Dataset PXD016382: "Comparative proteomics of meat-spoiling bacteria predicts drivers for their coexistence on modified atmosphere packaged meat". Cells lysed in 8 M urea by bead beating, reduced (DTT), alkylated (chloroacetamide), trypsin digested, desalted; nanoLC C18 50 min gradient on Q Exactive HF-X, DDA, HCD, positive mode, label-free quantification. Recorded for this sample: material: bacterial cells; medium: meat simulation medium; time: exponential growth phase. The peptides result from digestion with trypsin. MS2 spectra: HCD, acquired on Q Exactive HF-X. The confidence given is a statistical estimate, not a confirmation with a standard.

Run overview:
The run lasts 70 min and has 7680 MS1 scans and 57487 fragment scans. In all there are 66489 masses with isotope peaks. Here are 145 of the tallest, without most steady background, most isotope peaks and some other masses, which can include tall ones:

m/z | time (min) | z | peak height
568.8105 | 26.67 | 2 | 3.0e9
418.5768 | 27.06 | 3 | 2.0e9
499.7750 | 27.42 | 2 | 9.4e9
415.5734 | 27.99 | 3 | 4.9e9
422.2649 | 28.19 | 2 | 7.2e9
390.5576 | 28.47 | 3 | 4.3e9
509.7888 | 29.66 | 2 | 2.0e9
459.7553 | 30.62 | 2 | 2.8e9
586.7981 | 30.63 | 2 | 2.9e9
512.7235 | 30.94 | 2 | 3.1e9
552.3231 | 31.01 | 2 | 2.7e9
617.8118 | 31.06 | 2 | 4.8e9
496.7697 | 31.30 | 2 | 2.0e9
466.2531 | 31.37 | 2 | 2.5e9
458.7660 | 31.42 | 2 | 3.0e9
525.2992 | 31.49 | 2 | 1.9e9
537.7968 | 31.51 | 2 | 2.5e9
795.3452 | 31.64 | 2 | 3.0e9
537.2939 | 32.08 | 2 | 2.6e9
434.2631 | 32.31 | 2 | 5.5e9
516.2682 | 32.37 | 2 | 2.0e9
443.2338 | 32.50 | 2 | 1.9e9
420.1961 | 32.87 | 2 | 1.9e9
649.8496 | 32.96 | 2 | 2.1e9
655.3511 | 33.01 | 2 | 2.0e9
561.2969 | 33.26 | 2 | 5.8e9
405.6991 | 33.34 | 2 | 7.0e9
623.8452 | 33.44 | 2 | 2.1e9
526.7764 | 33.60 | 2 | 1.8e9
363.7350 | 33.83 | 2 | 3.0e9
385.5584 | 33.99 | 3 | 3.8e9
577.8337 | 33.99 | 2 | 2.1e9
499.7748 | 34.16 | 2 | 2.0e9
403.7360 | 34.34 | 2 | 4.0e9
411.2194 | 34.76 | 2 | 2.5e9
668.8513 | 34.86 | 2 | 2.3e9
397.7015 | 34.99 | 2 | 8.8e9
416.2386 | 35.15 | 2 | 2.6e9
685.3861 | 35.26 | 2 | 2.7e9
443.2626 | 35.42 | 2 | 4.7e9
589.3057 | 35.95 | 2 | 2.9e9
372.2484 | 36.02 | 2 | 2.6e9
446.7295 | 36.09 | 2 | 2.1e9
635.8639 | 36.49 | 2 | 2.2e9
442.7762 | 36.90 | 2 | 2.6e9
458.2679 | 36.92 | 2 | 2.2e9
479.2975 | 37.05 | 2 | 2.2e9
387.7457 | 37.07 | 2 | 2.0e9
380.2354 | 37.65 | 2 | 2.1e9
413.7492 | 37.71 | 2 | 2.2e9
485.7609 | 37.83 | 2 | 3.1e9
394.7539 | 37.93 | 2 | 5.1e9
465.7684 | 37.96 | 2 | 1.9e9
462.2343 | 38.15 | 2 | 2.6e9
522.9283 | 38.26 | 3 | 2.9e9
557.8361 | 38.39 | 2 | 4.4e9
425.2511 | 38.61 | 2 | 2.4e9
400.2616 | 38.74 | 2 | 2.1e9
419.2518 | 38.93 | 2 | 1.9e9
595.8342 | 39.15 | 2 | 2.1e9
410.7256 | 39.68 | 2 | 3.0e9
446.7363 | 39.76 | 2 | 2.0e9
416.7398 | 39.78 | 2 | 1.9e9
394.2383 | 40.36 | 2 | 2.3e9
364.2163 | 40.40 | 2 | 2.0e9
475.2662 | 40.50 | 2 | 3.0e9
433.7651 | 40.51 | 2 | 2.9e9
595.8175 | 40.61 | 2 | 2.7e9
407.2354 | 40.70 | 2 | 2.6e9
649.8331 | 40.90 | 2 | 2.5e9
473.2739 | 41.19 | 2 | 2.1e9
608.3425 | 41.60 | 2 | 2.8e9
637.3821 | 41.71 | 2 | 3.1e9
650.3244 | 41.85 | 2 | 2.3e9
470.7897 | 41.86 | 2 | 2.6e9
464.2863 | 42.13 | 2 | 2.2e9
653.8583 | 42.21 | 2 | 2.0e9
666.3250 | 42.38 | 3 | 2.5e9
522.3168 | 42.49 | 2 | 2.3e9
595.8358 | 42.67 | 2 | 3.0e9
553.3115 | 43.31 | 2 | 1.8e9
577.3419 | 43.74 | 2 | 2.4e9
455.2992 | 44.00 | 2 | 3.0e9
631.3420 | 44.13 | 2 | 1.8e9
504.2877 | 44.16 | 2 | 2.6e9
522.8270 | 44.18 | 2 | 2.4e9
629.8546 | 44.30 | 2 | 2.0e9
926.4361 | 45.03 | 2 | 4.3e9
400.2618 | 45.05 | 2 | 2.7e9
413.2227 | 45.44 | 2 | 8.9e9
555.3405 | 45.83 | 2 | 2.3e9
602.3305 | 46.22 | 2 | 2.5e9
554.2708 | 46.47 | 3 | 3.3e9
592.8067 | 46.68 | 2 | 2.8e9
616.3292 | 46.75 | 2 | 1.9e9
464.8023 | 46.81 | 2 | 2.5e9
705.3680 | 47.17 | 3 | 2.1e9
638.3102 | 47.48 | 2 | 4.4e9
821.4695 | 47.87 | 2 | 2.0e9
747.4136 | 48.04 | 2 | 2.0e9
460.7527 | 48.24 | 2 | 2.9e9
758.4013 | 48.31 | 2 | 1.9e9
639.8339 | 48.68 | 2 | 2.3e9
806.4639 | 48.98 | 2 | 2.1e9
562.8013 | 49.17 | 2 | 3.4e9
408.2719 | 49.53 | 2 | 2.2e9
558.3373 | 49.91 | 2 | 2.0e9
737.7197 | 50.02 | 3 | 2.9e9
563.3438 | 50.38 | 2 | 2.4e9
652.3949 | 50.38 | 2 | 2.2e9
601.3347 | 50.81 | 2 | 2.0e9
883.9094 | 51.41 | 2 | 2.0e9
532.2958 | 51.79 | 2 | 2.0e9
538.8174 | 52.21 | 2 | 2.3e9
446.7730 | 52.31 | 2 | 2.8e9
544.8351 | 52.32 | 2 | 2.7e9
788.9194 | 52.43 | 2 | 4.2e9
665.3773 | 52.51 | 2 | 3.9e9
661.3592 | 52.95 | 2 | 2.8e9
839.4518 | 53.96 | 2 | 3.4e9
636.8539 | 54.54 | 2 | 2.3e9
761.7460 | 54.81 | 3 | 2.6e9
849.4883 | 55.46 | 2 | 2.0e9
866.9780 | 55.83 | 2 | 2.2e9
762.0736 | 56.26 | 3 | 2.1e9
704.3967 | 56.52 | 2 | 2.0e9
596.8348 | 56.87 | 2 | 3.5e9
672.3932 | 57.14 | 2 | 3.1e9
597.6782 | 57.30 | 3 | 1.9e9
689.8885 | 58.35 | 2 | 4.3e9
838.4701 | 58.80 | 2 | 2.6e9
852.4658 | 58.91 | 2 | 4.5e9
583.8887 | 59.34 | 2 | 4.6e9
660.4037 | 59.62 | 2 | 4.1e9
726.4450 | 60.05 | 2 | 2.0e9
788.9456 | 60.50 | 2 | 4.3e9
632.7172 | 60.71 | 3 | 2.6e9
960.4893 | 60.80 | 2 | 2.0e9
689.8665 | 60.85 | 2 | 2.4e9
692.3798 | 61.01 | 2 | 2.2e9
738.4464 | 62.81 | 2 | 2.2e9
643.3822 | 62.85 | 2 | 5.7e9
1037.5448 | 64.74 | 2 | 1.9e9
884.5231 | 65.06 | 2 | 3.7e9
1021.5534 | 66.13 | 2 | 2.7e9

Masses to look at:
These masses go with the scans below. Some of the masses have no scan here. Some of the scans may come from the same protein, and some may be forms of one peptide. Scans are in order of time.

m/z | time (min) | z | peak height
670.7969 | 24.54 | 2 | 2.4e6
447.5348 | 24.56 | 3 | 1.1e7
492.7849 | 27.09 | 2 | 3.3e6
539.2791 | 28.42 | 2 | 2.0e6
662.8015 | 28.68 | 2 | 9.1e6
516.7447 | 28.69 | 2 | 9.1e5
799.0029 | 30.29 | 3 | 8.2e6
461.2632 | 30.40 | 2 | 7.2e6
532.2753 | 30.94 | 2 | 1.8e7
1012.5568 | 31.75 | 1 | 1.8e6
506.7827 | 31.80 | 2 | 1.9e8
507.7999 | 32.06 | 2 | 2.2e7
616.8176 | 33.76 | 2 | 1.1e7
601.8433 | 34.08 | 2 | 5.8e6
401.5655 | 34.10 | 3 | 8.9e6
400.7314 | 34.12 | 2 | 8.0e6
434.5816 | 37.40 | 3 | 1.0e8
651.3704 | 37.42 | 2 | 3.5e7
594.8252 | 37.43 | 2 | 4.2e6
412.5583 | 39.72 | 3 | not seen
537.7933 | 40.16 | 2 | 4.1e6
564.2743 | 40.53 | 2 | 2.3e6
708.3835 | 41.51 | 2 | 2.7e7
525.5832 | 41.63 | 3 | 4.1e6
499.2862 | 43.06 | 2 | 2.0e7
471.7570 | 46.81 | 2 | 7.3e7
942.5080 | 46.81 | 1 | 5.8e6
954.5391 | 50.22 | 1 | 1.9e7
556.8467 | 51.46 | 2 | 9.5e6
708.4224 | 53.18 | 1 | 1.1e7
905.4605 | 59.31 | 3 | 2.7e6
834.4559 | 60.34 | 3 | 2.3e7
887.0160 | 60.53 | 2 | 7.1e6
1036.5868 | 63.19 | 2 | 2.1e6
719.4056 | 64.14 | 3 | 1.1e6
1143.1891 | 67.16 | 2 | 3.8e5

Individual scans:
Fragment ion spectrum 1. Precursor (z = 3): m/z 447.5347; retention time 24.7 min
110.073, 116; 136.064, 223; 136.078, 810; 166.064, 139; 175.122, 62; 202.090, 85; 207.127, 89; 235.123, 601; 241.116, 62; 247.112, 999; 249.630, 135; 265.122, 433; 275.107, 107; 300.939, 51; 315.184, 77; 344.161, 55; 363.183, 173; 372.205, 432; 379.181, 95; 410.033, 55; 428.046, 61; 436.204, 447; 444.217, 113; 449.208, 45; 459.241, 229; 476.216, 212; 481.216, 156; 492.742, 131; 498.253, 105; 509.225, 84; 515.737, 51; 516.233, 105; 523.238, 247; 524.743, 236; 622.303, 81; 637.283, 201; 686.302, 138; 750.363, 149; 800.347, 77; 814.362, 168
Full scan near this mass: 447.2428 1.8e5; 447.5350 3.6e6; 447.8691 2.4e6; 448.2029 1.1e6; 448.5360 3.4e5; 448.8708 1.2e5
Putative peptide: EYPHQYSGGM(ox)R
Confidence in the match: 0.99
Marked peaks: 175.122 = y1; 379.181 = y3; 436.204 = y4; 523.238 = y5; 686.302 = y6; 814.362 = y7; 476.216 = y8++; 524.743 = y9++; 315.184 = y3-CH4SO; 372.205 = y4-CH4SO; 459.241 = y5-CH4SO; 622.303 = y6-CH4SO; 750.363 = y7-CH4SO; 444.217 = y8-CH4SO++; 492.742 = y9-CH4SO++; 515.737 = y9-H2O++; 516.233 = y9-NH3++; 275.107 = b2-H2O; 509.225 = b4-H2O; 637.283 = b5-H2O; 800.347 = b6-H2O; 265.122 = a2; 207.127 = internal-PH-CO; 235.123 = internal-PH; 363.183 = internal-PHQ; 110.073 = immonium H; 136.078 = immonium Y

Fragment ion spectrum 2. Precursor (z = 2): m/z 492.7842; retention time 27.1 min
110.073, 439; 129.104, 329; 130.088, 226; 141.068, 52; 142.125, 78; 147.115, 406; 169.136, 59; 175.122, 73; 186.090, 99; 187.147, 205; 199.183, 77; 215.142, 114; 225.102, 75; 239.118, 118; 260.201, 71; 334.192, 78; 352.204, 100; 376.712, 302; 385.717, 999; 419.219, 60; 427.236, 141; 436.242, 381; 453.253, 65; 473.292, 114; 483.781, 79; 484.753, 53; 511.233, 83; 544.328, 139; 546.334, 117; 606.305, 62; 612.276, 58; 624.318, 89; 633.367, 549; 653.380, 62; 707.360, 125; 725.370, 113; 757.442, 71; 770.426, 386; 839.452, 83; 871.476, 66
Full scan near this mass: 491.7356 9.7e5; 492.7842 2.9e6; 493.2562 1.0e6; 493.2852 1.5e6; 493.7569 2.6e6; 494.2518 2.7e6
Putative peptide: NGGIPANTLK
Confidence in the match: 0.65
Close rivals: NINPTNALK (0.10)
More than one sequence is compatible with the scan.
Marked peaks for the leading candidate: 147.115 = y1; 260.201 = y2; 546.334 = y5; 624.318 = b7; 725.370 = b8; 129.104 = y1-H2O; 130.088 = y1-NH3; 606.305 = b7-H2O; 707.360 = b8-H2O; 483.781 = precursor-H2O++

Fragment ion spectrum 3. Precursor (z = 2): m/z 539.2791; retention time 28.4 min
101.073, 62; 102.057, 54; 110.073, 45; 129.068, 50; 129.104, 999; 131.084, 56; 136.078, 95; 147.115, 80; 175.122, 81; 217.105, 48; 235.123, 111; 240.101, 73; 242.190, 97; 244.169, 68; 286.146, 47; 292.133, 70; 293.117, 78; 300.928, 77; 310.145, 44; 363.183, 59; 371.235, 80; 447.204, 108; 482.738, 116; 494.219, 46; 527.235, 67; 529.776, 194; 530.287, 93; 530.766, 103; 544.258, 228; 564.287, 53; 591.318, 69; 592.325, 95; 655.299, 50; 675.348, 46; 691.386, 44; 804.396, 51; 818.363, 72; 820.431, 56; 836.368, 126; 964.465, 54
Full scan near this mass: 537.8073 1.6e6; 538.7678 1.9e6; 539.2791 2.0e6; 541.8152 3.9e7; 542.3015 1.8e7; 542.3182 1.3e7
Putative peptide: LKEYPHQY
Confidence in the match: 0.99
Marked peaks: 310.145 = y2; 447.204 = y3; 544.258 = y4; 836.368 = y6; 964.465 = y7; 482.738 = y7++; 242.190 = b2; 371.235 = b3; 292.133 = y2-H2O; 293.117 = y2-NH3; 527.235 = y4-NH3; 818.363 = y6-H2O; 530.766 = precursor-NH3++; 363.183 = internal-PHQ; 101.073 = immonium Q; 102.057 = immonium E; 110.073 = immonium H; 136.078 = immonium Y

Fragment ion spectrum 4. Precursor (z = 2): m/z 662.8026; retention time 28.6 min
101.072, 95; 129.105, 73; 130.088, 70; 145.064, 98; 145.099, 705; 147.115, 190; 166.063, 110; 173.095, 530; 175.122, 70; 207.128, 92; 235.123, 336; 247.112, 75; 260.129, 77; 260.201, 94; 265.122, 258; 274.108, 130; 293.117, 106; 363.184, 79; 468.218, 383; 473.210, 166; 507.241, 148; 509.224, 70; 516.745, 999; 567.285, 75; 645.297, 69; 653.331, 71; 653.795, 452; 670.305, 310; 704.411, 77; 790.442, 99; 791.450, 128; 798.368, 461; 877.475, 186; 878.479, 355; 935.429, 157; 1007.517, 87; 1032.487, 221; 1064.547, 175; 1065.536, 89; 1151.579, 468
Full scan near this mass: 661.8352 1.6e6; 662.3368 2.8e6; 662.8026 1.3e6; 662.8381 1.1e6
Against scan 1, the neutral mass is about 15.99 Da lighter. Recurring here: that scan's y1. Shifted by that mass, divided by the ion's charge: that scan's y3 to 363.184, y5 to 507.241, y6 to 670.305, y7 to 798.368, y8++ to 468.218.
Putative peptide: EYPHQYSGGMR
Confidence in the match: 0.99
Marked peaks: 175.122 = y1; 363.184 = y3; 507.241 = y5; 670.305 = y6; 798.368 = y7; 935.429 = y8; 468.218 = y8++; 1032.487 = y9; 516.745 = y9++; 293.117 = b2; 509.224 = b4-H2O; 265.122 = a2; 653.795 = precursor-H2O++; 145.064 = internal-SG; 207.128 = internal-PH-CO; 235.123 = internal-PH; 101.072 = immonium Q

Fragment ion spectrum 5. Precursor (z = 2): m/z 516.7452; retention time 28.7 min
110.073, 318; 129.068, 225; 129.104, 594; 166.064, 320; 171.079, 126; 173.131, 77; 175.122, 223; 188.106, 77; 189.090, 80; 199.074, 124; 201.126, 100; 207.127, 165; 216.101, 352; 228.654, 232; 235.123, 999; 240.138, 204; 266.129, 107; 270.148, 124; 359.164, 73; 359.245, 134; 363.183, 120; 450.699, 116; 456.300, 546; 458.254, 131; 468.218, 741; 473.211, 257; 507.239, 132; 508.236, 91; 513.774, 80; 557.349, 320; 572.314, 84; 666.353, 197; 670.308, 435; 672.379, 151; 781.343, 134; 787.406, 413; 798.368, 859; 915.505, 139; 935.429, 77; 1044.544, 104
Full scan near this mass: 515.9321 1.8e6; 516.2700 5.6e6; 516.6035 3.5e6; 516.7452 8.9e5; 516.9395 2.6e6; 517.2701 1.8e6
Relative to scan 4, the neutral mass is about 292.11 Da lighter. The two peak together, so the shorter may have broken off the longer in the ion source. Shared peaks include scan 4's y1, y5, y7, y8 and y8++.
Putative peptide: PHQYSGGMR
Confidence in the match: 0.99
Marked peaks: 175.122 = y1; 507.239 = y5; 798.368 = y7; 935.429 = y8; 468.218 = y8++; 235.123 = b2; 363.183 = b3; 670.308 = b6; 781.343 = y7-NH3; 508.236 = b4-H2O; 207.127 = a2; 266.129 = internal-HQ; 110.073 = immonium H

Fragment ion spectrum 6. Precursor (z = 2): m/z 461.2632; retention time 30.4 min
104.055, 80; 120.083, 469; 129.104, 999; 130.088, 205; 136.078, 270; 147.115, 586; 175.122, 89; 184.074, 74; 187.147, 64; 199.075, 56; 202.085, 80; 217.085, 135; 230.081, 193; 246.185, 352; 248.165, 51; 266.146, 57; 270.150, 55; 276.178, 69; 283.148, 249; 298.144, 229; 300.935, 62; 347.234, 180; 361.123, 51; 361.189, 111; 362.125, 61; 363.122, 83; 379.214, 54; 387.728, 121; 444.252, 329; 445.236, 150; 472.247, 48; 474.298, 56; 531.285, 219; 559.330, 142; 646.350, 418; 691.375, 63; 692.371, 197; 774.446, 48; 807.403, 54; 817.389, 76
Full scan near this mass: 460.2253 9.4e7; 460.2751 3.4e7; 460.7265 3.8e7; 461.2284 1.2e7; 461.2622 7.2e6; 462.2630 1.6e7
Putative peptide: FKGN(deam)DLVK
Confidence in the match: 0.98
Marked peaks: 147.115 = y1; 246.185 = y2; 474.298 = y4; 646.350 = y6; 774.446 = y7; 387.728 = y7++; 276.178 = b2; 129.104 = y1-H2O; 130.088 = y1-NH3; 379.214 = y7-NH3++; 120.083 = immonium F

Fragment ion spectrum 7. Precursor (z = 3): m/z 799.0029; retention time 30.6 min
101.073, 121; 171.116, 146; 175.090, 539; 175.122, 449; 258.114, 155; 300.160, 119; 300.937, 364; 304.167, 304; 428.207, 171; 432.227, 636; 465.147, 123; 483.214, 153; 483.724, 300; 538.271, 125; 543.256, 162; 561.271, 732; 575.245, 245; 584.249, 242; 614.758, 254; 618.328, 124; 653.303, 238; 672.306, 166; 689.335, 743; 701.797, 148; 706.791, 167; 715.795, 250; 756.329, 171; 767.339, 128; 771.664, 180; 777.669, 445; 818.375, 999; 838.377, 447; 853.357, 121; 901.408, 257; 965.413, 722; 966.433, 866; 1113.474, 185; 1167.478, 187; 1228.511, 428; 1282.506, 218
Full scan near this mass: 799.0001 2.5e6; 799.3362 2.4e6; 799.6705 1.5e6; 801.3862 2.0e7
Putative peptide: no reliable match

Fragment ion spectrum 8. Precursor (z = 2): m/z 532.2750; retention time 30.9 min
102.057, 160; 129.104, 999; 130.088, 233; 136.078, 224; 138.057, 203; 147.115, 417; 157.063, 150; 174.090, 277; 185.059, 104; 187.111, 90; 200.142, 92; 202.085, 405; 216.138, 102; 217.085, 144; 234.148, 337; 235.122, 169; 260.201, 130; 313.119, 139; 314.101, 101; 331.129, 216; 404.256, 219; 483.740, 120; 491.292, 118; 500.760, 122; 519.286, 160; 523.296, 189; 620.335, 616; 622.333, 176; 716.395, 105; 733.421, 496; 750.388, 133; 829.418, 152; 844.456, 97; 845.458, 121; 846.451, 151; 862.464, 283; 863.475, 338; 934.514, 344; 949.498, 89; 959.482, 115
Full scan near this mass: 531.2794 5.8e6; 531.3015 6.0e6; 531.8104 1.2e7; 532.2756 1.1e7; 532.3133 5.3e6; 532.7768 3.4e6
Putative peptide: NSEITN(deam)GSIK
Confidence in the match: 0.99
Marked peaks: 147.115 = y1; 260.201 = y2; 404.256 = y4; 519.286 = y5; 620.335 = y6; 733.421 = y7; 862.464 = y8; 949.498 = y9; 202.085 = b2; 331.129 = b3; 129.104 = y1-H2O; 130.088 = y1-NH3; 716.395 = y7-NH3; 844.456 = y8-H2O; 185.059 = b2-NH3; 313.119 = b3-H2O; 314.101 = b3-NH3; 174.090 = a2; 217.085 = internal-SE; 102.057 = immonium E

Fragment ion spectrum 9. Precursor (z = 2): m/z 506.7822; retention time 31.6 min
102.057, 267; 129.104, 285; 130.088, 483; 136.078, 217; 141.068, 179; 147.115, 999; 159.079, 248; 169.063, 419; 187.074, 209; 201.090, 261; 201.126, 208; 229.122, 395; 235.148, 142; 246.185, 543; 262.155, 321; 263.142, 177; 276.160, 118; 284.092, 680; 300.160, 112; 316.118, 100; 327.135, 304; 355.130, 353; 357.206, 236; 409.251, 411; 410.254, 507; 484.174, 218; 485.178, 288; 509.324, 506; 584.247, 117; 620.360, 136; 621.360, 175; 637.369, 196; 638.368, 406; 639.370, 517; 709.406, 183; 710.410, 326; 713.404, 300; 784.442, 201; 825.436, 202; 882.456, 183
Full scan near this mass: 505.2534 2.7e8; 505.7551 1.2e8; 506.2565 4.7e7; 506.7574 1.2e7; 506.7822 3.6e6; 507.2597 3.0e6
Putative peptide: VEAPAEIQR
Confidence in the match: 0.90
Marked peaks: 713.404 = y6; 357.206 = y6++; 784.442 = y7; 229.122 = b2; 300.160 = b3; 201.126 = a2; 102.057 = immonium E

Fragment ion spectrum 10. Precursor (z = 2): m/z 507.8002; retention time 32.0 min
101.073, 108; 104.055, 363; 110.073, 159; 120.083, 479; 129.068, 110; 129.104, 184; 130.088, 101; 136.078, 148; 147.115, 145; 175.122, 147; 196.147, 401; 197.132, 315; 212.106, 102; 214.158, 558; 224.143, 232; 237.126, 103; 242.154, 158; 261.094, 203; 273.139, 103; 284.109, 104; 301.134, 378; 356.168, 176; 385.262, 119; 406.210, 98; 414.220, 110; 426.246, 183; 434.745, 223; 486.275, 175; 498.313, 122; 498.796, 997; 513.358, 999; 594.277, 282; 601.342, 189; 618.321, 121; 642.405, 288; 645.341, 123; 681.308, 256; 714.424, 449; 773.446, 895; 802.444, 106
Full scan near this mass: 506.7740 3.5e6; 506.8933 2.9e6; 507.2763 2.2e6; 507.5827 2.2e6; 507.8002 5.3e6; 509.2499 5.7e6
Putative peptide: QIMEPLRK
Confidence in the match: 0.99
Marked peaks: 147.115 = y1; 513.358 = y4; 642.405 = y5; 773.446 = y6; 242.154 = b2; 434.745 = b7++; 129.104 = y1-H2O; 130.088 = y1-NH3; 224.143 = b2-H2O; 356.168 = b3-NH3; 101.073 = a1; 214.158 = a2; 498.796 = precursor-H2O++; 261.094 = internal-ME; 104.055 = immonium M

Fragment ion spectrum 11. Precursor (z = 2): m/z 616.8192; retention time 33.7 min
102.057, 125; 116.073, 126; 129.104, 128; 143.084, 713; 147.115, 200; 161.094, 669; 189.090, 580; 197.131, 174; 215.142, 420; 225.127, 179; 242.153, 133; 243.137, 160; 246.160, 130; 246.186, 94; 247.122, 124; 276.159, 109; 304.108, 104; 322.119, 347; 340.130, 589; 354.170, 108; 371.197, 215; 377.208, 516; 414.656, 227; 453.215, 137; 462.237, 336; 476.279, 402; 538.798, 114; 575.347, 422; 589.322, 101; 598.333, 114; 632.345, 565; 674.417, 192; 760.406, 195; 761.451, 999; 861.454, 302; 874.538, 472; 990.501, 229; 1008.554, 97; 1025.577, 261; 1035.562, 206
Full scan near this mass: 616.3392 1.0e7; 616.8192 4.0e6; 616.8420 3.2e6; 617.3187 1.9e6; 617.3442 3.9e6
Putative peptide: ELETQGISEAR
Confidence in the match: 0.99
Marked peaks: 246.160 = y2; 462.237 = y4; 632.345 = y6; 760.406 = y7; 861.454 = y8; 990.501 = y9; 243.137 = b2; 225.127 = b2-H2O; 354.170 = b3-H2O; 102.057 = a1; 215.142 = a2

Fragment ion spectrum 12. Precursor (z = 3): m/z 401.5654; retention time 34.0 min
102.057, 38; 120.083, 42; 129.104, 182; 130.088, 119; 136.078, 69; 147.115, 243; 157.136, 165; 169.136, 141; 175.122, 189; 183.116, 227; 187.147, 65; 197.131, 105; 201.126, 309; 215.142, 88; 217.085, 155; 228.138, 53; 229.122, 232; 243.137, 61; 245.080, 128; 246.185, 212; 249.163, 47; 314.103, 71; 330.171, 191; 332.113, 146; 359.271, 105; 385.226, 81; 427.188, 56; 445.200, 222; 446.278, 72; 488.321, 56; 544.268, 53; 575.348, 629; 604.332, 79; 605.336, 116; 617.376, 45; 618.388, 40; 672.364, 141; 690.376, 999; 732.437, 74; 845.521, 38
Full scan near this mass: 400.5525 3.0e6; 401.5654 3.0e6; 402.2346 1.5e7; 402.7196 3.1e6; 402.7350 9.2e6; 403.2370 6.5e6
Putative peptide: IDELNTELKK
Confidence in the match: 0.99
Marked peaks: 147.115 = y1; 618.388 = y5; 732.437 = y6; 845.521 = y7; 229.122 = b2; 129.104 = y1-H2O; 130.088 = y1-NH3; 201.126 = a2; 330.171 = a3; 102.057 = immonium E

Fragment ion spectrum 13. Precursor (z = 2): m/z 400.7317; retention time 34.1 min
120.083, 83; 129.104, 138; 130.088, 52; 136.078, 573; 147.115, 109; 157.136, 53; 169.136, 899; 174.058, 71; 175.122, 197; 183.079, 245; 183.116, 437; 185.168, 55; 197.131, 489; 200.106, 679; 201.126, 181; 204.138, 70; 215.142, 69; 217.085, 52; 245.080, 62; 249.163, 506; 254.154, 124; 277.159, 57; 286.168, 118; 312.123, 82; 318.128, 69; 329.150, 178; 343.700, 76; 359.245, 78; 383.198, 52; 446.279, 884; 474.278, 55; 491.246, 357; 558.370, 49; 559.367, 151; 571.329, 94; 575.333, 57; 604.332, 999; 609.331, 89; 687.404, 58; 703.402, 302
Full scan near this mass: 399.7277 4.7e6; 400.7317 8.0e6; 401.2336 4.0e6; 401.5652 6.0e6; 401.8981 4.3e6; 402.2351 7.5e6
Putative peptide: PVLGVC(cam)R
Confidence in the match: 0.95
Marked peaks: 175.122 = y1; 491.246 = y4; 604.332 = y5; 703.402 = y6; 197.131 = b2; 318.128 = y2-NH3; 169.136 = a2

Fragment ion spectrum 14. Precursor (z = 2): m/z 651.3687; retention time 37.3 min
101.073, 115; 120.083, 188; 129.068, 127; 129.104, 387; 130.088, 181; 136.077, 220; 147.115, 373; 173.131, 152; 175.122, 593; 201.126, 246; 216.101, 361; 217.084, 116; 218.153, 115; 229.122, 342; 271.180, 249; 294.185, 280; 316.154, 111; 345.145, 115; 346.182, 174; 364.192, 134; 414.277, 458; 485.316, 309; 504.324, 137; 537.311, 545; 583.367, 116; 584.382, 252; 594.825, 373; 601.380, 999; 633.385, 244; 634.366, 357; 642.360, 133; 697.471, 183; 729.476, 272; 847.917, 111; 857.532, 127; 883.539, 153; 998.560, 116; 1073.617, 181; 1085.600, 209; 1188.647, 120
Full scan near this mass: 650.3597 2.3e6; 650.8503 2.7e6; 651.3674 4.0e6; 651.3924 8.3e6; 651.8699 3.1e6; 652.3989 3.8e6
Putative peptide: IDSEQKPPLFK
Confidence in the match: 0.99
Marked peaks: 147.115 = y1; 294.185 = y2; 504.324 = y4; 601.380 = y5; 729.476 = y6; 857.532 = y7; 1073.617 = y9; 537.311 = y9++; 1188.647 = y10; 594.825 = y10++; 229.122 = b2; 316.154 = b3; 129.104 = y1-H2O; 130.088 = y1-NH3; 201.126 = a2; 642.360 = precursor-H2O++; 217.084 = internal-SE; 345.145 = internal-SEQ; 101.073 = immonium Q; 120.083 = immonium F
Likely interfering peptide: TNSNGEIVAPVAK/2 at m/z 650.36, with 216.101 = b2; 218.153 = y2; 414.277 = y4; 485.316 = y5; 584.382 = y6; 697.471 = y7; 883.539 = y9

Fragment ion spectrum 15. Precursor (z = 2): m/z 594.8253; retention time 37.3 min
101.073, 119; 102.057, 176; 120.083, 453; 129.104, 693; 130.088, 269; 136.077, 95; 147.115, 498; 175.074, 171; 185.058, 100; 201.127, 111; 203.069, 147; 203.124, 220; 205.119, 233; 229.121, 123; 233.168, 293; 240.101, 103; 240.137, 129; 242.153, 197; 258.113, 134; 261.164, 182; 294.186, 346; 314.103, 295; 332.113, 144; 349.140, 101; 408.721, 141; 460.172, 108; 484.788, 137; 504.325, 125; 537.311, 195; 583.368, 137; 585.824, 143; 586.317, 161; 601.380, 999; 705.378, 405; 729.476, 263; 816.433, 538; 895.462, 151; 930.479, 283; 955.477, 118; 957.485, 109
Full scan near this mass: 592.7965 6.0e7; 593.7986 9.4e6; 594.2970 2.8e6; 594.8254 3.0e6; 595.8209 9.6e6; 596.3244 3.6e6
Relative to scan 14, this peptide measures about 113.09 Da lighter. The two peak together, so the shorter may have broken off the longer in the ion source. Recurring here: that scan's y1, y2, y4, y5, y6 and y9++. Moved by the same mass: scan 14's b3 to 203.069 (b2 here).
Putative peptide: DSEQKPPLFK
Confidence in the match: 0.99
Marked peaks: 147.115 = y1; 294.186 = y2; 504.325 = y4; 601.380 = y5; 729.476 = y6; 537.311 = y9++; 203.069 = b2; 332.113 = b3; 460.172 = b4; 895.462 = b8; 129.104 = y1-H2O; 130.088 = y1-NH3; 484.788 = y8-H2O++; 185.058 = b2-H2O; 314.103 = b3-H2O; 175.074 = a2; 585.824 = precursor-H2O++; 586.317 = precursor-NH3++; 233.168 = internal-LF-CO; 240.101 = internal-EQ-H2O; 258.113 = internal-EQ; 261.164 = internal-LF; 101.073 = immonium Q; 102.057 = immonium E; 120.083 = immonium F

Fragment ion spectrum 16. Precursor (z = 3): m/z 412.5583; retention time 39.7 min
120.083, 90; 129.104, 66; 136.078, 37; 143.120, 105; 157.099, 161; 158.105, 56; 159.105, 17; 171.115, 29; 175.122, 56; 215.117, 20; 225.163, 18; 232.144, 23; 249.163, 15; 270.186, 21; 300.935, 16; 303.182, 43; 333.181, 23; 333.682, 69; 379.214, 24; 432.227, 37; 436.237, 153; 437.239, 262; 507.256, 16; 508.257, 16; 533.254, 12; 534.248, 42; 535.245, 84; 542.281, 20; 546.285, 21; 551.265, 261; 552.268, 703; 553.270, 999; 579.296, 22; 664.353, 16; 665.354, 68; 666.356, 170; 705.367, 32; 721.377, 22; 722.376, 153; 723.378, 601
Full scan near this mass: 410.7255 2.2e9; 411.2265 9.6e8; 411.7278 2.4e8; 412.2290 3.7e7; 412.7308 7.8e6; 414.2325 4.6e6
Putative peptide: LGHAYIFEGAR selected as M+2
Confidence in the match: 0.85
Marked peaks: 175.122 = y1; 303.182 = y3; 432.227 = y4; 579.296 = y5; 171.115 = b2; 379.214 = b4; 542.281 = b5; 143.120 = a2; 553.270 = internal-YIFE; 120.083 = immonium F; 136.078 = immonium Y

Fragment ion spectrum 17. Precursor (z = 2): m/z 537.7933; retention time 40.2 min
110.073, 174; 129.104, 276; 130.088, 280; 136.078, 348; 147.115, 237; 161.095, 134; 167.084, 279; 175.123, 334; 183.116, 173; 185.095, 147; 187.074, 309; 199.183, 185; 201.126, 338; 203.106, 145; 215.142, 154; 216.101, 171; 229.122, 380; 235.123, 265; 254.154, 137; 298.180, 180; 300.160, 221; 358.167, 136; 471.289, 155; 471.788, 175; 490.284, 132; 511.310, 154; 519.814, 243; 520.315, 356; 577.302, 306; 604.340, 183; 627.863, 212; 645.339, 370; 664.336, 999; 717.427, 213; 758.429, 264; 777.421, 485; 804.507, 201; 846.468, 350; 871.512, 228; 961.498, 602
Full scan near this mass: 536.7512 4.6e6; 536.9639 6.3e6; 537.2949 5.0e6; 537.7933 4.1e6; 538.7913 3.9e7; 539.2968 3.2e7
Against scan 12, the neutral mass is about 128.10 Da lighter. Recurring here: scan 12's b2 and y1. Shifted by that mass: scan 12's y6 to 604.340 (y5 here), y7 to 717.427 (y6 here).
Putative peptide: IDELNTELK
Confidence in the match: 0.99
Marked peaks: 147.115 = y1; 604.340 = y5; 717.427 = y6; 846.468 = y7; 961.498 = y8; 229.122 = b2; 358.167 = b3; 129.104 = y1-H2O; 130.088 = y1-NH3; 201.126 = a2
Likely interfering peptide: EGIISSSIDR/2 at m/z 538.79, with 175.123 = y1; 187.074 = b2; 300.160 = b3; 577.302 = y5; 664.336 = y6; 777.421 = y7

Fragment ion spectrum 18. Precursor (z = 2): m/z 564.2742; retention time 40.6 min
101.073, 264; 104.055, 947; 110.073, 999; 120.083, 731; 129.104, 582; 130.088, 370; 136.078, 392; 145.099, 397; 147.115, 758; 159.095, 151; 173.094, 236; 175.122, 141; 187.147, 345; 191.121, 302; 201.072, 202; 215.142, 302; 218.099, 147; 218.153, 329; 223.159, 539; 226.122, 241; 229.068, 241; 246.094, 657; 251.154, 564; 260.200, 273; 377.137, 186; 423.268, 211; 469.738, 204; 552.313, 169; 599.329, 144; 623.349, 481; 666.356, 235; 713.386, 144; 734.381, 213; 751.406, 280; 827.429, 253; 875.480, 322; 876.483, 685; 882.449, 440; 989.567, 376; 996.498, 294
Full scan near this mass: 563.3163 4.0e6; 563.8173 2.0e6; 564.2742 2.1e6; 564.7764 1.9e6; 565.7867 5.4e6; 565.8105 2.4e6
Putative peptide: MNMQAEYLK
Confidence in the match: 0.99
Marked peaks: 147.115 = y1; 260.200 = y2; 423.268 = y3; 552.313 = y4; 623.349 = y5; 751.406 = y6; 882.449 = y7; 996.498 = y8; 246.094 = b2; 377.137 = b3; 129.104 = y1-H2O; 130.088 = y1-NH3; 734.381 = y6-NH3; 229.068 = b2-NH3; 218.099 = a2; 101.073 = immonium Q; 104.055 = immonium M; 136.078 = immonium Y

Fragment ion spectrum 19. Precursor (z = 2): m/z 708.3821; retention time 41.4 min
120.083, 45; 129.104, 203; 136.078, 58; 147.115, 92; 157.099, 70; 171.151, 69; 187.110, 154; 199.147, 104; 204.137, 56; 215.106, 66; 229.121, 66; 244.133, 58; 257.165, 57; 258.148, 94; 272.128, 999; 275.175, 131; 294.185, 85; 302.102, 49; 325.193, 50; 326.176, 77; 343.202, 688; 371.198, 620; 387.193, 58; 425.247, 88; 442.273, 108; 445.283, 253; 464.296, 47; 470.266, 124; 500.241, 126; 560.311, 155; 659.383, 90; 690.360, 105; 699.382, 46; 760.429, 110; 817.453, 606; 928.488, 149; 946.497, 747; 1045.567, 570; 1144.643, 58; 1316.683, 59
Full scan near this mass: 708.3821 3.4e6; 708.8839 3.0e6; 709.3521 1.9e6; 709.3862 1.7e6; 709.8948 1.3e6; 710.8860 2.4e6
Putative peptide: VGDVVEGTVDGIQK
Confidence in the match: 0.99
Marked peaks: 147.115 = y1; 275.175 = y2; 445.283 = y4; 560.311 = y5; 659.383 = y6; 760.429 = y7; 817.453 = y8; 946.497 = y9; 1045.567 = y10; 1144.643 = y11; 1316.683 = y13; 157.099 = b2; 272.128 = b3; 371.198 = b4; 470.266 = b5; 257.165 = y2-H2O; 258.148 = y2-NH3; 928.488 = y9-H2O; 129.104 = a2; 244.133 = a3; 343.202 = a4; 442.273 = a5; 699.382 = precursor-H2O++; 171.151 = internal-VV-CO; 187.110 = internal-DV-CO; 199.147 = internal-VV; 215.106 = internal-DV; 229.121 = internal-VE; 387.193 = internal-VEGT

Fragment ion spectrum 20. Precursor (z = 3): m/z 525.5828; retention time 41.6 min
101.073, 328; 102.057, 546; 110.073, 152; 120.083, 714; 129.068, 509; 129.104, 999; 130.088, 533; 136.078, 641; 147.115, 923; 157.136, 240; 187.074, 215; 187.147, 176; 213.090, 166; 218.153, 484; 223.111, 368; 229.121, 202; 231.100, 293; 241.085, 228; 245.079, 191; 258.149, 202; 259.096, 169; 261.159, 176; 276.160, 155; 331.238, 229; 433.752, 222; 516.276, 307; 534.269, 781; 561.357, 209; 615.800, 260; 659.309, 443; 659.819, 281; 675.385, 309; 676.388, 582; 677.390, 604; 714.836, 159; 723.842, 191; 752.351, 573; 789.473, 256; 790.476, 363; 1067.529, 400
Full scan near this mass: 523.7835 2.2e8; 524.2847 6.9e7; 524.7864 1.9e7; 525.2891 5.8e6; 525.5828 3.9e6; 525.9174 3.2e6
Putative peptide: AGESYPERDFFEK
Confidence in the match: 0.99
Marked peaks: 147.115 = y1; 276.160 = y2; 1067.529 = y8; 534.269 = y8++; 615.800 = y9++; 723.842 = y11++; 752.351 = y12++; 129.068 = b2; 129.104 = y1-H2O; 130.088 = y1-NH3; 258.149 = y2-H2O; 714.836 = y11-H2O++; 101.073 = a2; 187.074 = internal-GE; 102.057 = immonium E; 120.083 = immonium F; 136.078 = immonium Y

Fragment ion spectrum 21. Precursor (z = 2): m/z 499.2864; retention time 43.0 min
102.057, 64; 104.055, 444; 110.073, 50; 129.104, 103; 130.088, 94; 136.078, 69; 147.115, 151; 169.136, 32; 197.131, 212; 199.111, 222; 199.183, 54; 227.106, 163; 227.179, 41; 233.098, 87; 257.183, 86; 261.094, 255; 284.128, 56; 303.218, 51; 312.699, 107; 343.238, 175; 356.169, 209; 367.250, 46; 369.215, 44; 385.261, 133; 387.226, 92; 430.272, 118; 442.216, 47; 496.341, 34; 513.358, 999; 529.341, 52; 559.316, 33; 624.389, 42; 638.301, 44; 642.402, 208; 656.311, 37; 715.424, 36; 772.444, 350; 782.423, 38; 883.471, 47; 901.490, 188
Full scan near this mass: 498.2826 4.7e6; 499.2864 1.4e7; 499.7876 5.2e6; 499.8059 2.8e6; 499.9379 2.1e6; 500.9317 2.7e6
Against scan 10, the neutral mass is about 17.03 Da lighter. Recurring here: scan 10's y1, y4 and y5.
Putative peptide: (pyro)-QIMEPLRK
Confidence in the match: 0.99
Marked peaks: 147.115 = y1; 303.218 = y2; 513.358 = y4; 257.183 = y4++; 642.402 = y5; 387.226 = y6++; 356.169 = b3; 129.104 = y1-H2O; 130.088 = y1-NH3; 624.389 = y5-H2O; 312.699 = y5-H2O++; 197.131 = a2; 199.111 = internal-EP-CO; 227.106 = internal-EP; 233.098 = internal-ME-CO; 261.094 = internal-ME; 367.250 = internal-PLR; 102.057 = immonium E; 104.055 = immonium M

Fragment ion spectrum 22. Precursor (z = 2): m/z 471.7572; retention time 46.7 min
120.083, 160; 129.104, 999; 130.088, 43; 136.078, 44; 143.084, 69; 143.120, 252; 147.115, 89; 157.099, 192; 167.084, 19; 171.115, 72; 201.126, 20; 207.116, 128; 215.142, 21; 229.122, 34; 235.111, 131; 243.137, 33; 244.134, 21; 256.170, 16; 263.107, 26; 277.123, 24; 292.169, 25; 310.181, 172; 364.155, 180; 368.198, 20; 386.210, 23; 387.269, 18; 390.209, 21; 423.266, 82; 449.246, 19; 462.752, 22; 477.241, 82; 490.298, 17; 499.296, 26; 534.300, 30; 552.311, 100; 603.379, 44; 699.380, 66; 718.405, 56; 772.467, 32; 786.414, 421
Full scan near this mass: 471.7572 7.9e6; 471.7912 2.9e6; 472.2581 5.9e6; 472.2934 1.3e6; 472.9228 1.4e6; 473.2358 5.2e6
Putative peptide: GVSFELYK
Confidence in the match: 0.99
Marked peaks: 147.115 = y1; 310.181 = y2; 423.266 = y3; 552.311 = y4; 699.380 = y5; 786.414 = y6; 157.099 = b2; 244.134 = b3; 130.088 = y1-NH3; 292.169 = y2-H2O; 534.300 = y4-H2O; 129.104 = a2; 462.752 = precursor-H2O++; 207.116 = internal-SF-CO; 215.142 = internal-EL-CO; 235.111 = internal-SF; 243.137 = internal-EL; 277.123 = internal-FE; 364.155 = internal-SFE; 390.209 = internal-FEL; 477.241 = internal-SFEL; 120.083 = immonium F; 136.078 = immonium Y

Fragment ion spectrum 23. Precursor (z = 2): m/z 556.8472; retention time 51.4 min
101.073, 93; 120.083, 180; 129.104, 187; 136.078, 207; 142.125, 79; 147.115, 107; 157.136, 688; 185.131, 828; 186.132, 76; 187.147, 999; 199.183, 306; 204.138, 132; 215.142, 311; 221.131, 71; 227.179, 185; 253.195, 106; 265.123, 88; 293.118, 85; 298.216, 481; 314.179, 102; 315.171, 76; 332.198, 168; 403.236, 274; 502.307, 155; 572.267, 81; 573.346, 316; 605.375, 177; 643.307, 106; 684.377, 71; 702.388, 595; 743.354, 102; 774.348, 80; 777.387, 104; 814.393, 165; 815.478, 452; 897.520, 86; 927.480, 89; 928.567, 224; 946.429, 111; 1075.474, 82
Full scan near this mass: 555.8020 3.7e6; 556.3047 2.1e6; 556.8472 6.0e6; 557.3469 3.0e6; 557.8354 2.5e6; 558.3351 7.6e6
Putative peptide: ALLLEAVAQGK
Confidence in the match: 0.99
Marked peaks: 147.115 = y1; 204.138 = y2; 332.198 = y3; 403.236 = y4; 502.307 = y5; 573.346 = y6; 702.388 = y7; 815.478 = y8; 928.567 = y9; 185.131 = b2; 298.216 = b3; 129.104 = y1-H2O; 315.171 = y3-NH3; 684.377 = y7-H2O; 157.136 = a2; 199.183 = internal-LL-CO; 227.179 = internal-LL; 101.073 = immonium Q

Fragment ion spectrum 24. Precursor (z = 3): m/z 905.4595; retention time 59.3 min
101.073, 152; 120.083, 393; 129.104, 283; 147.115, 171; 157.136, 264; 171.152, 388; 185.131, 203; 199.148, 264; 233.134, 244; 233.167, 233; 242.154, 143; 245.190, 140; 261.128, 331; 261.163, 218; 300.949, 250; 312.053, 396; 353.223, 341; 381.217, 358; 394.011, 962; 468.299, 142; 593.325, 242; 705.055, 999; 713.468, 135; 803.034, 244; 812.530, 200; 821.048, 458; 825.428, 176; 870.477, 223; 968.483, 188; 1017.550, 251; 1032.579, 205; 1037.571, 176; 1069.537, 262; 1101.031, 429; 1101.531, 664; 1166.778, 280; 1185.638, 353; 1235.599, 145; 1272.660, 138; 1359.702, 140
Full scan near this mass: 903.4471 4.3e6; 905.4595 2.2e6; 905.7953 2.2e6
Putative peptide: VVSFNNSLFSQMSSPAFSSIDIHAK selected as M+1
Confidence in the match: 0.50
Close rivals: VVSFN(deam)NSLFSQMSSPAFSSIDIHAK (0.15); VVSFNN(deam)SLFSQMSSPAFSSIDIHAK (0.15)
The extra dalton could be deamidation or an isotope peak.
Marked peaks for the leading candidate: 147.115 = y1; 468.299 = y4; 870.477 = y8; 1017.550 = y9; 1185.638 = y11; 593.325 = y11++; 1272.660 = y12; 1359.702 = y13; 199.148 = b2; 129.104 = y1-H2O; 171.152 = a2; 101.073 = immonium Q; 120.083 = immonium F

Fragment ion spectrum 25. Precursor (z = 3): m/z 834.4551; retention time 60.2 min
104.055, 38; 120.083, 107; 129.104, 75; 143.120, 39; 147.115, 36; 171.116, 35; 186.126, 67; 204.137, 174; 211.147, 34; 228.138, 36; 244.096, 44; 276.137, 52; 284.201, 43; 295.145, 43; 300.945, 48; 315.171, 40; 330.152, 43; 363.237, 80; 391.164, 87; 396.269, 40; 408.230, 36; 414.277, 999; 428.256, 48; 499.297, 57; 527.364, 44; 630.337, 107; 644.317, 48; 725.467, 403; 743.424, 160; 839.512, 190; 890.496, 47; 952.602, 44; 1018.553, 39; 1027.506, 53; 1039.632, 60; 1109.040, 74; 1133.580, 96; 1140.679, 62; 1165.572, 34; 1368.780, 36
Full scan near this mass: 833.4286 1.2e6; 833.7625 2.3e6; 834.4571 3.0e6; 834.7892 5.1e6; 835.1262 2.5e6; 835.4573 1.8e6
Putative peptide: GKEIAMIFQDPMTSLNPTIPIGK
Confidence in the match: 0.99
Marked peaks: 147.115 = y1; 204.137 = y2; 414.277 = y4; 527.364 = y5; 725.467 = y7; 363.237 = y7++; 839.512 = y8; 952.602 = y9; 1039.632 = y10; 1140.679 = y11; 1368.780 = y13; 186.126 = b2; 315.171 = b3; 428.256 = b4; 499.297 = b5; 630.337 = b6; 743.424 = b7; 890.496 = b8; 1018.553 = b9; 1133.580 = b10; 129.104 = y1-H2O; 396.269 = y4-H2O; 143.120 = internal-IG-CO; 171.116 = internal-IG; 211.147 = internal-IP; 228.138 = internal-LN; 244.096 = internal-QD; 276.137 = internal-FQ; 330.152 = internal-PMT; 391.164 = internal-FQD; 644.317 = internal-PMTSLN; 104.055 = immonium M; 120.083 = immonium F

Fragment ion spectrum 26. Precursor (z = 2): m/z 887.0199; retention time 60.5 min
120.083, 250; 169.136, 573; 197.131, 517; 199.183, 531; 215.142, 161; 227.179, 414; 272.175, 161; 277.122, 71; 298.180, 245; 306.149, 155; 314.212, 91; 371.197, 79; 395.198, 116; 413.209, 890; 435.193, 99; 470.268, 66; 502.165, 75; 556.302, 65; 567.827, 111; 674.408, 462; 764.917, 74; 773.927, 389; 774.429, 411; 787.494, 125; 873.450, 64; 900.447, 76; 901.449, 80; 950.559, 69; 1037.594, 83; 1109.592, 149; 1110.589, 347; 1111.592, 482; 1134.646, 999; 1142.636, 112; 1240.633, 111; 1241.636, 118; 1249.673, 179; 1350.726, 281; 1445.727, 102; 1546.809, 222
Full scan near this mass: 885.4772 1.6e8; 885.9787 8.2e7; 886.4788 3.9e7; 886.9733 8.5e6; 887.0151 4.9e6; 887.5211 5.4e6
Putative peptide: IIPVTDPSYIPAFIAR
Confidence in the match: 0.99
Marked peaks: 674.408 = y6; 787.494 = y7; 950.559 = y8; 1037.594 = y9; 1134.646 = y10; 567.827 = y10++; 1249.673 = y11; 1350.726 = y12; 773.927 = y14++; 227.179 = b2; 764.917 = y14-H2O++; 199.183 = a2; 169.136 = internal-PV-CO; 197.131 = internal-PV; 298.180 = internal-PVT; 413.209 = internal-PVTD; 120.083 = immonium F; 774.429 = y14++ 13C

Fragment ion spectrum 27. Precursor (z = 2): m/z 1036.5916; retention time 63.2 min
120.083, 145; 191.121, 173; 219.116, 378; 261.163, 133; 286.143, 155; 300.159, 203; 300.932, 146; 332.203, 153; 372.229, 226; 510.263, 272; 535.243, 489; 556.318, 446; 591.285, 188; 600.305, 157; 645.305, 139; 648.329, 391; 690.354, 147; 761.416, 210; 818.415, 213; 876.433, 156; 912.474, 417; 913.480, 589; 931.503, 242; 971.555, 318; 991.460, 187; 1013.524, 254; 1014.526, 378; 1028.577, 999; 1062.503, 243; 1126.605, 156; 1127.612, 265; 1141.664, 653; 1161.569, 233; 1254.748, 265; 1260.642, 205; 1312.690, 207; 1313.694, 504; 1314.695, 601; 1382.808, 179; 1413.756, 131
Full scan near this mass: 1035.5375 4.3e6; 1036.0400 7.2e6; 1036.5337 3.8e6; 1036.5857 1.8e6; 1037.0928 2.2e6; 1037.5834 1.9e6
Putative peptide: AFISGDVQILGPIIIGEDSK
Confidence in the match: 0.90
Marked peaks: 535.243 = y5; 648.329 = y6; 761.416 = y7; 971.555 = y9; 1028.577 = y10; 1141.664 = y11; 1254.748 = y12; 1382.808 = y13; 219.116 = b2; 332.203 = b3; 591.285 = b6; 690.354 = b7; 818.415 = b8; 931.503 = b9; 191.121 = a2; 261.163 = internal-FI; 120.083 = immonium F
Likely interfering peptide: ELGIDMVWLTPMQPSPQK/2 at m/z 1035.54, with 300.159 = b3; 372.229 = y3; 556.318 = y5; 912.474 = y8; 1013.524 = y9; 1126.605 = y10; 1312.690 = y11

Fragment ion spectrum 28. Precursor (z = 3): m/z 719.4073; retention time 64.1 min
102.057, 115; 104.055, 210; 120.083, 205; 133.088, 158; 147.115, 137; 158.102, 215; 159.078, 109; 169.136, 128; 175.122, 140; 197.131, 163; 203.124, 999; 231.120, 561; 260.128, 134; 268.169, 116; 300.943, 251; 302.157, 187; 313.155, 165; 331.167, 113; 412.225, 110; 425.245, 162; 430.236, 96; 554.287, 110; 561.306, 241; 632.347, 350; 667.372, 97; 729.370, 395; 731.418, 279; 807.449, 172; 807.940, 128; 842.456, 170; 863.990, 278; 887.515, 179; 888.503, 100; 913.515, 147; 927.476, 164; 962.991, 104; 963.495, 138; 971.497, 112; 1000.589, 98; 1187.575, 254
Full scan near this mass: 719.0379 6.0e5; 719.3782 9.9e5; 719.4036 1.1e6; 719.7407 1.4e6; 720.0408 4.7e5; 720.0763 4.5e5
Putative peptide: TGTAVIFITHDLGVVASIADR
Confidence in the match: 0.99
Marked peaks: 175.122 = y1; 561.306 = y5; 632.347 = y6; 731.418 = y7; 887.515 = y9; 1000.589 = y10; 807.449 = y15++; 863.990 = y16++; 913.515 = y17++; 159.078 = b2; 260.128 = b3; 331.167 = b4; 430.236 = b5; 313.155 = b4-H2O; 412.225 = b5-H2O; 120.083 = immonium F

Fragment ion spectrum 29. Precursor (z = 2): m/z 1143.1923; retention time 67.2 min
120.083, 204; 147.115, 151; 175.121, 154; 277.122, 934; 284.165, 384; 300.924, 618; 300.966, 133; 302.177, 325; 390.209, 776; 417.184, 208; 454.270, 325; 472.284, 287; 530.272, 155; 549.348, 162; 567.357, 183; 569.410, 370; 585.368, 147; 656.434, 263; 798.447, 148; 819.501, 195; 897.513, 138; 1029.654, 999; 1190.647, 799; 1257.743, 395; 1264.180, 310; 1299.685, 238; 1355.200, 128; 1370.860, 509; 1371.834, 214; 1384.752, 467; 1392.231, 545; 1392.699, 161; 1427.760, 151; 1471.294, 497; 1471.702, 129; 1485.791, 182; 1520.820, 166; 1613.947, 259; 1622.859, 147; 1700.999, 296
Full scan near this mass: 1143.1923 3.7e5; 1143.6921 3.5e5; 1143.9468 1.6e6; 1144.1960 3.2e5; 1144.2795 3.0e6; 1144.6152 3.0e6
Putative peptide: TTVIGISGSVLLDPIYSPVIIK
Confidence in the match: 0.90
Marked peaks: 147.115 = y1; 569.410 = y5; 656.434 = y6; 819.501 = y7; 1029.654 = y9; 1257.743 = y11; 1370.860 = y12; 1613.947 = y15; 1700.999 = y16; 302.177 = b3; 472.284 = b5; 585.368 = b6; 284.165 = b3-H2O; 454.270 = b5-H2O; 567.357 = b6-H2O; 798.447 = b9-H2O; 897.513 = b10-H2O

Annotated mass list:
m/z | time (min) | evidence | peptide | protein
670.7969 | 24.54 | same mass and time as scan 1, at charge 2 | EYPHQYSGGM(ox)R | oppD
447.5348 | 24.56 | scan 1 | EYPHQYSGGM(ox)R | oppD
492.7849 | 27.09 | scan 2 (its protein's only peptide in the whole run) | NGGIPANTLK (uncertain) | parE, if the peptide is right (rests on one peptide)
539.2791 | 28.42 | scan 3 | LKEYPHQY | oppD
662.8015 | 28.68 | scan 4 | EYPHQYSGGMR | oppD
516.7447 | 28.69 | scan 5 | PHQYSGGMR | oppD
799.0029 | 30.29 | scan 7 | unlabelled | -
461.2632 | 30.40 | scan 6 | FKGN(deam)DLVK | oppD
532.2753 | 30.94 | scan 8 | NSEITN(deam)GSIK | oppD
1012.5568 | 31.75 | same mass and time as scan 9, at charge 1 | VEAPAEIQR | oppD
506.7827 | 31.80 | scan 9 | VEAPAEIQR | oppD
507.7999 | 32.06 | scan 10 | QIMEPLRK | oppD
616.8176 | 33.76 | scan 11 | ELETQGISEAR | holB
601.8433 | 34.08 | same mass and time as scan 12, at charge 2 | IDELNTELKK | cysE
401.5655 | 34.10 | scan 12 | IDELNTELKK | cysE
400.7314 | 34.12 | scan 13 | PVLGVC(cam)R | Gamma-glutamyl-gamma-aminobutyrate hydrolase (A0A1D2KN93)
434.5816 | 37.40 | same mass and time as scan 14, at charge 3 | IDSEQKPPLFK | oppD
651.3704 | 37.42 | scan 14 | IDSEQKPPLFK | oppD
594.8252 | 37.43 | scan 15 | DSEQKPPLFK | oppD
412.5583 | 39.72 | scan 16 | LGHAYIFEGAR selected as M+2 | holB
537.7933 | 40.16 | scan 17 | IDELNTELK | cysE
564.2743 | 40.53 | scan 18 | MNMQAEYLK | holB
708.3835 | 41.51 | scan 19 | VGDVVEGTVDGIQK | Putative RNA degradation protein putative phosphorylase or nucleotidyl transferase (A0A1D2KG50)
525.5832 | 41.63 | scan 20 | AGESYPERDFFEK | Gamma-glutamyl-gamma-aminobutyrate hydrolase (A0A1D2KN93)
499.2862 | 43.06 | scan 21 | (pyro)-QIMEPLRK | oppD
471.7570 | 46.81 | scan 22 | GVSFELYK | oppD
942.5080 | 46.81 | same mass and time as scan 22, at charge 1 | GVSFELYK | oppD
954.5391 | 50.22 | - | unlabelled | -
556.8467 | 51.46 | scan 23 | ALLLEAVAQGK | Gamma-glutamyl-gamma-aminobutyrate hydrolase (A0A1D2KN93)
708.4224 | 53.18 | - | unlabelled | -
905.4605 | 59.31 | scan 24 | VVSFNNSLFSQMSSPAFSSIDIHAK selected as M+1 (uncertain) | LacI family transcriptional regulator (A0A1D2KQB7)
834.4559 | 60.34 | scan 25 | GKEIAMIFQDPMTSLNPTIPIGK | oppD
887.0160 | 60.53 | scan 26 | IIPVTDPSYIPAFIAR | Gamma-glutamyl-gamma-aminobutyrate hydrolase (A0A1D2KN93)
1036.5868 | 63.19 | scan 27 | AFISGDVQILGPIIIGEDSK | cysE
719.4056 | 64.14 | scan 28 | TGTAVIFITHDLGVVASIADR | oppD
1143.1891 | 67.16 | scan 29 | TTVIGISGSVLLDPIYSPVIIK | Gamma-glutamyl-gamma-aminobutyrate hydrolase (A0A1D2KN93)

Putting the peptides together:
- Scans 1, 3, 4, 5, 6, 8, 9, 10, 14, 15, 21, 22, 25 and 28: 12 peptides of ABC transporter ATP-binding protein (oppD, A0A1D2K3E4). These scans cover residues 28-35, 64-81, 92-122, 151-163, 207-227, 300-310 and 329-337 of its 351 residues.
- Scans 11, 16 and 18: 3 peptides of DNA polymerase III clamp loader delta' subunit (holB, A0A2X0Q3U7). These scans cover residues 1-9, 27-37 and 178-188 of its 332 residues.
- Scans 12, 17 and 27: 3 peptides of Serine acetyltransferase (cysE, A0A1D2KCX0). These scans cover residues 124-143 and 188-197 of its 212 residues.
- Scans 13, 20, 23, 26 and 29: 5 peptides of Gamma-glutamyl-gamma-aminobutyrate hydrolase (BTBSAS_10167, A0A1D2KN93). These scans cover residues 2-23, 44-59 and 84-114 of its 240 residues.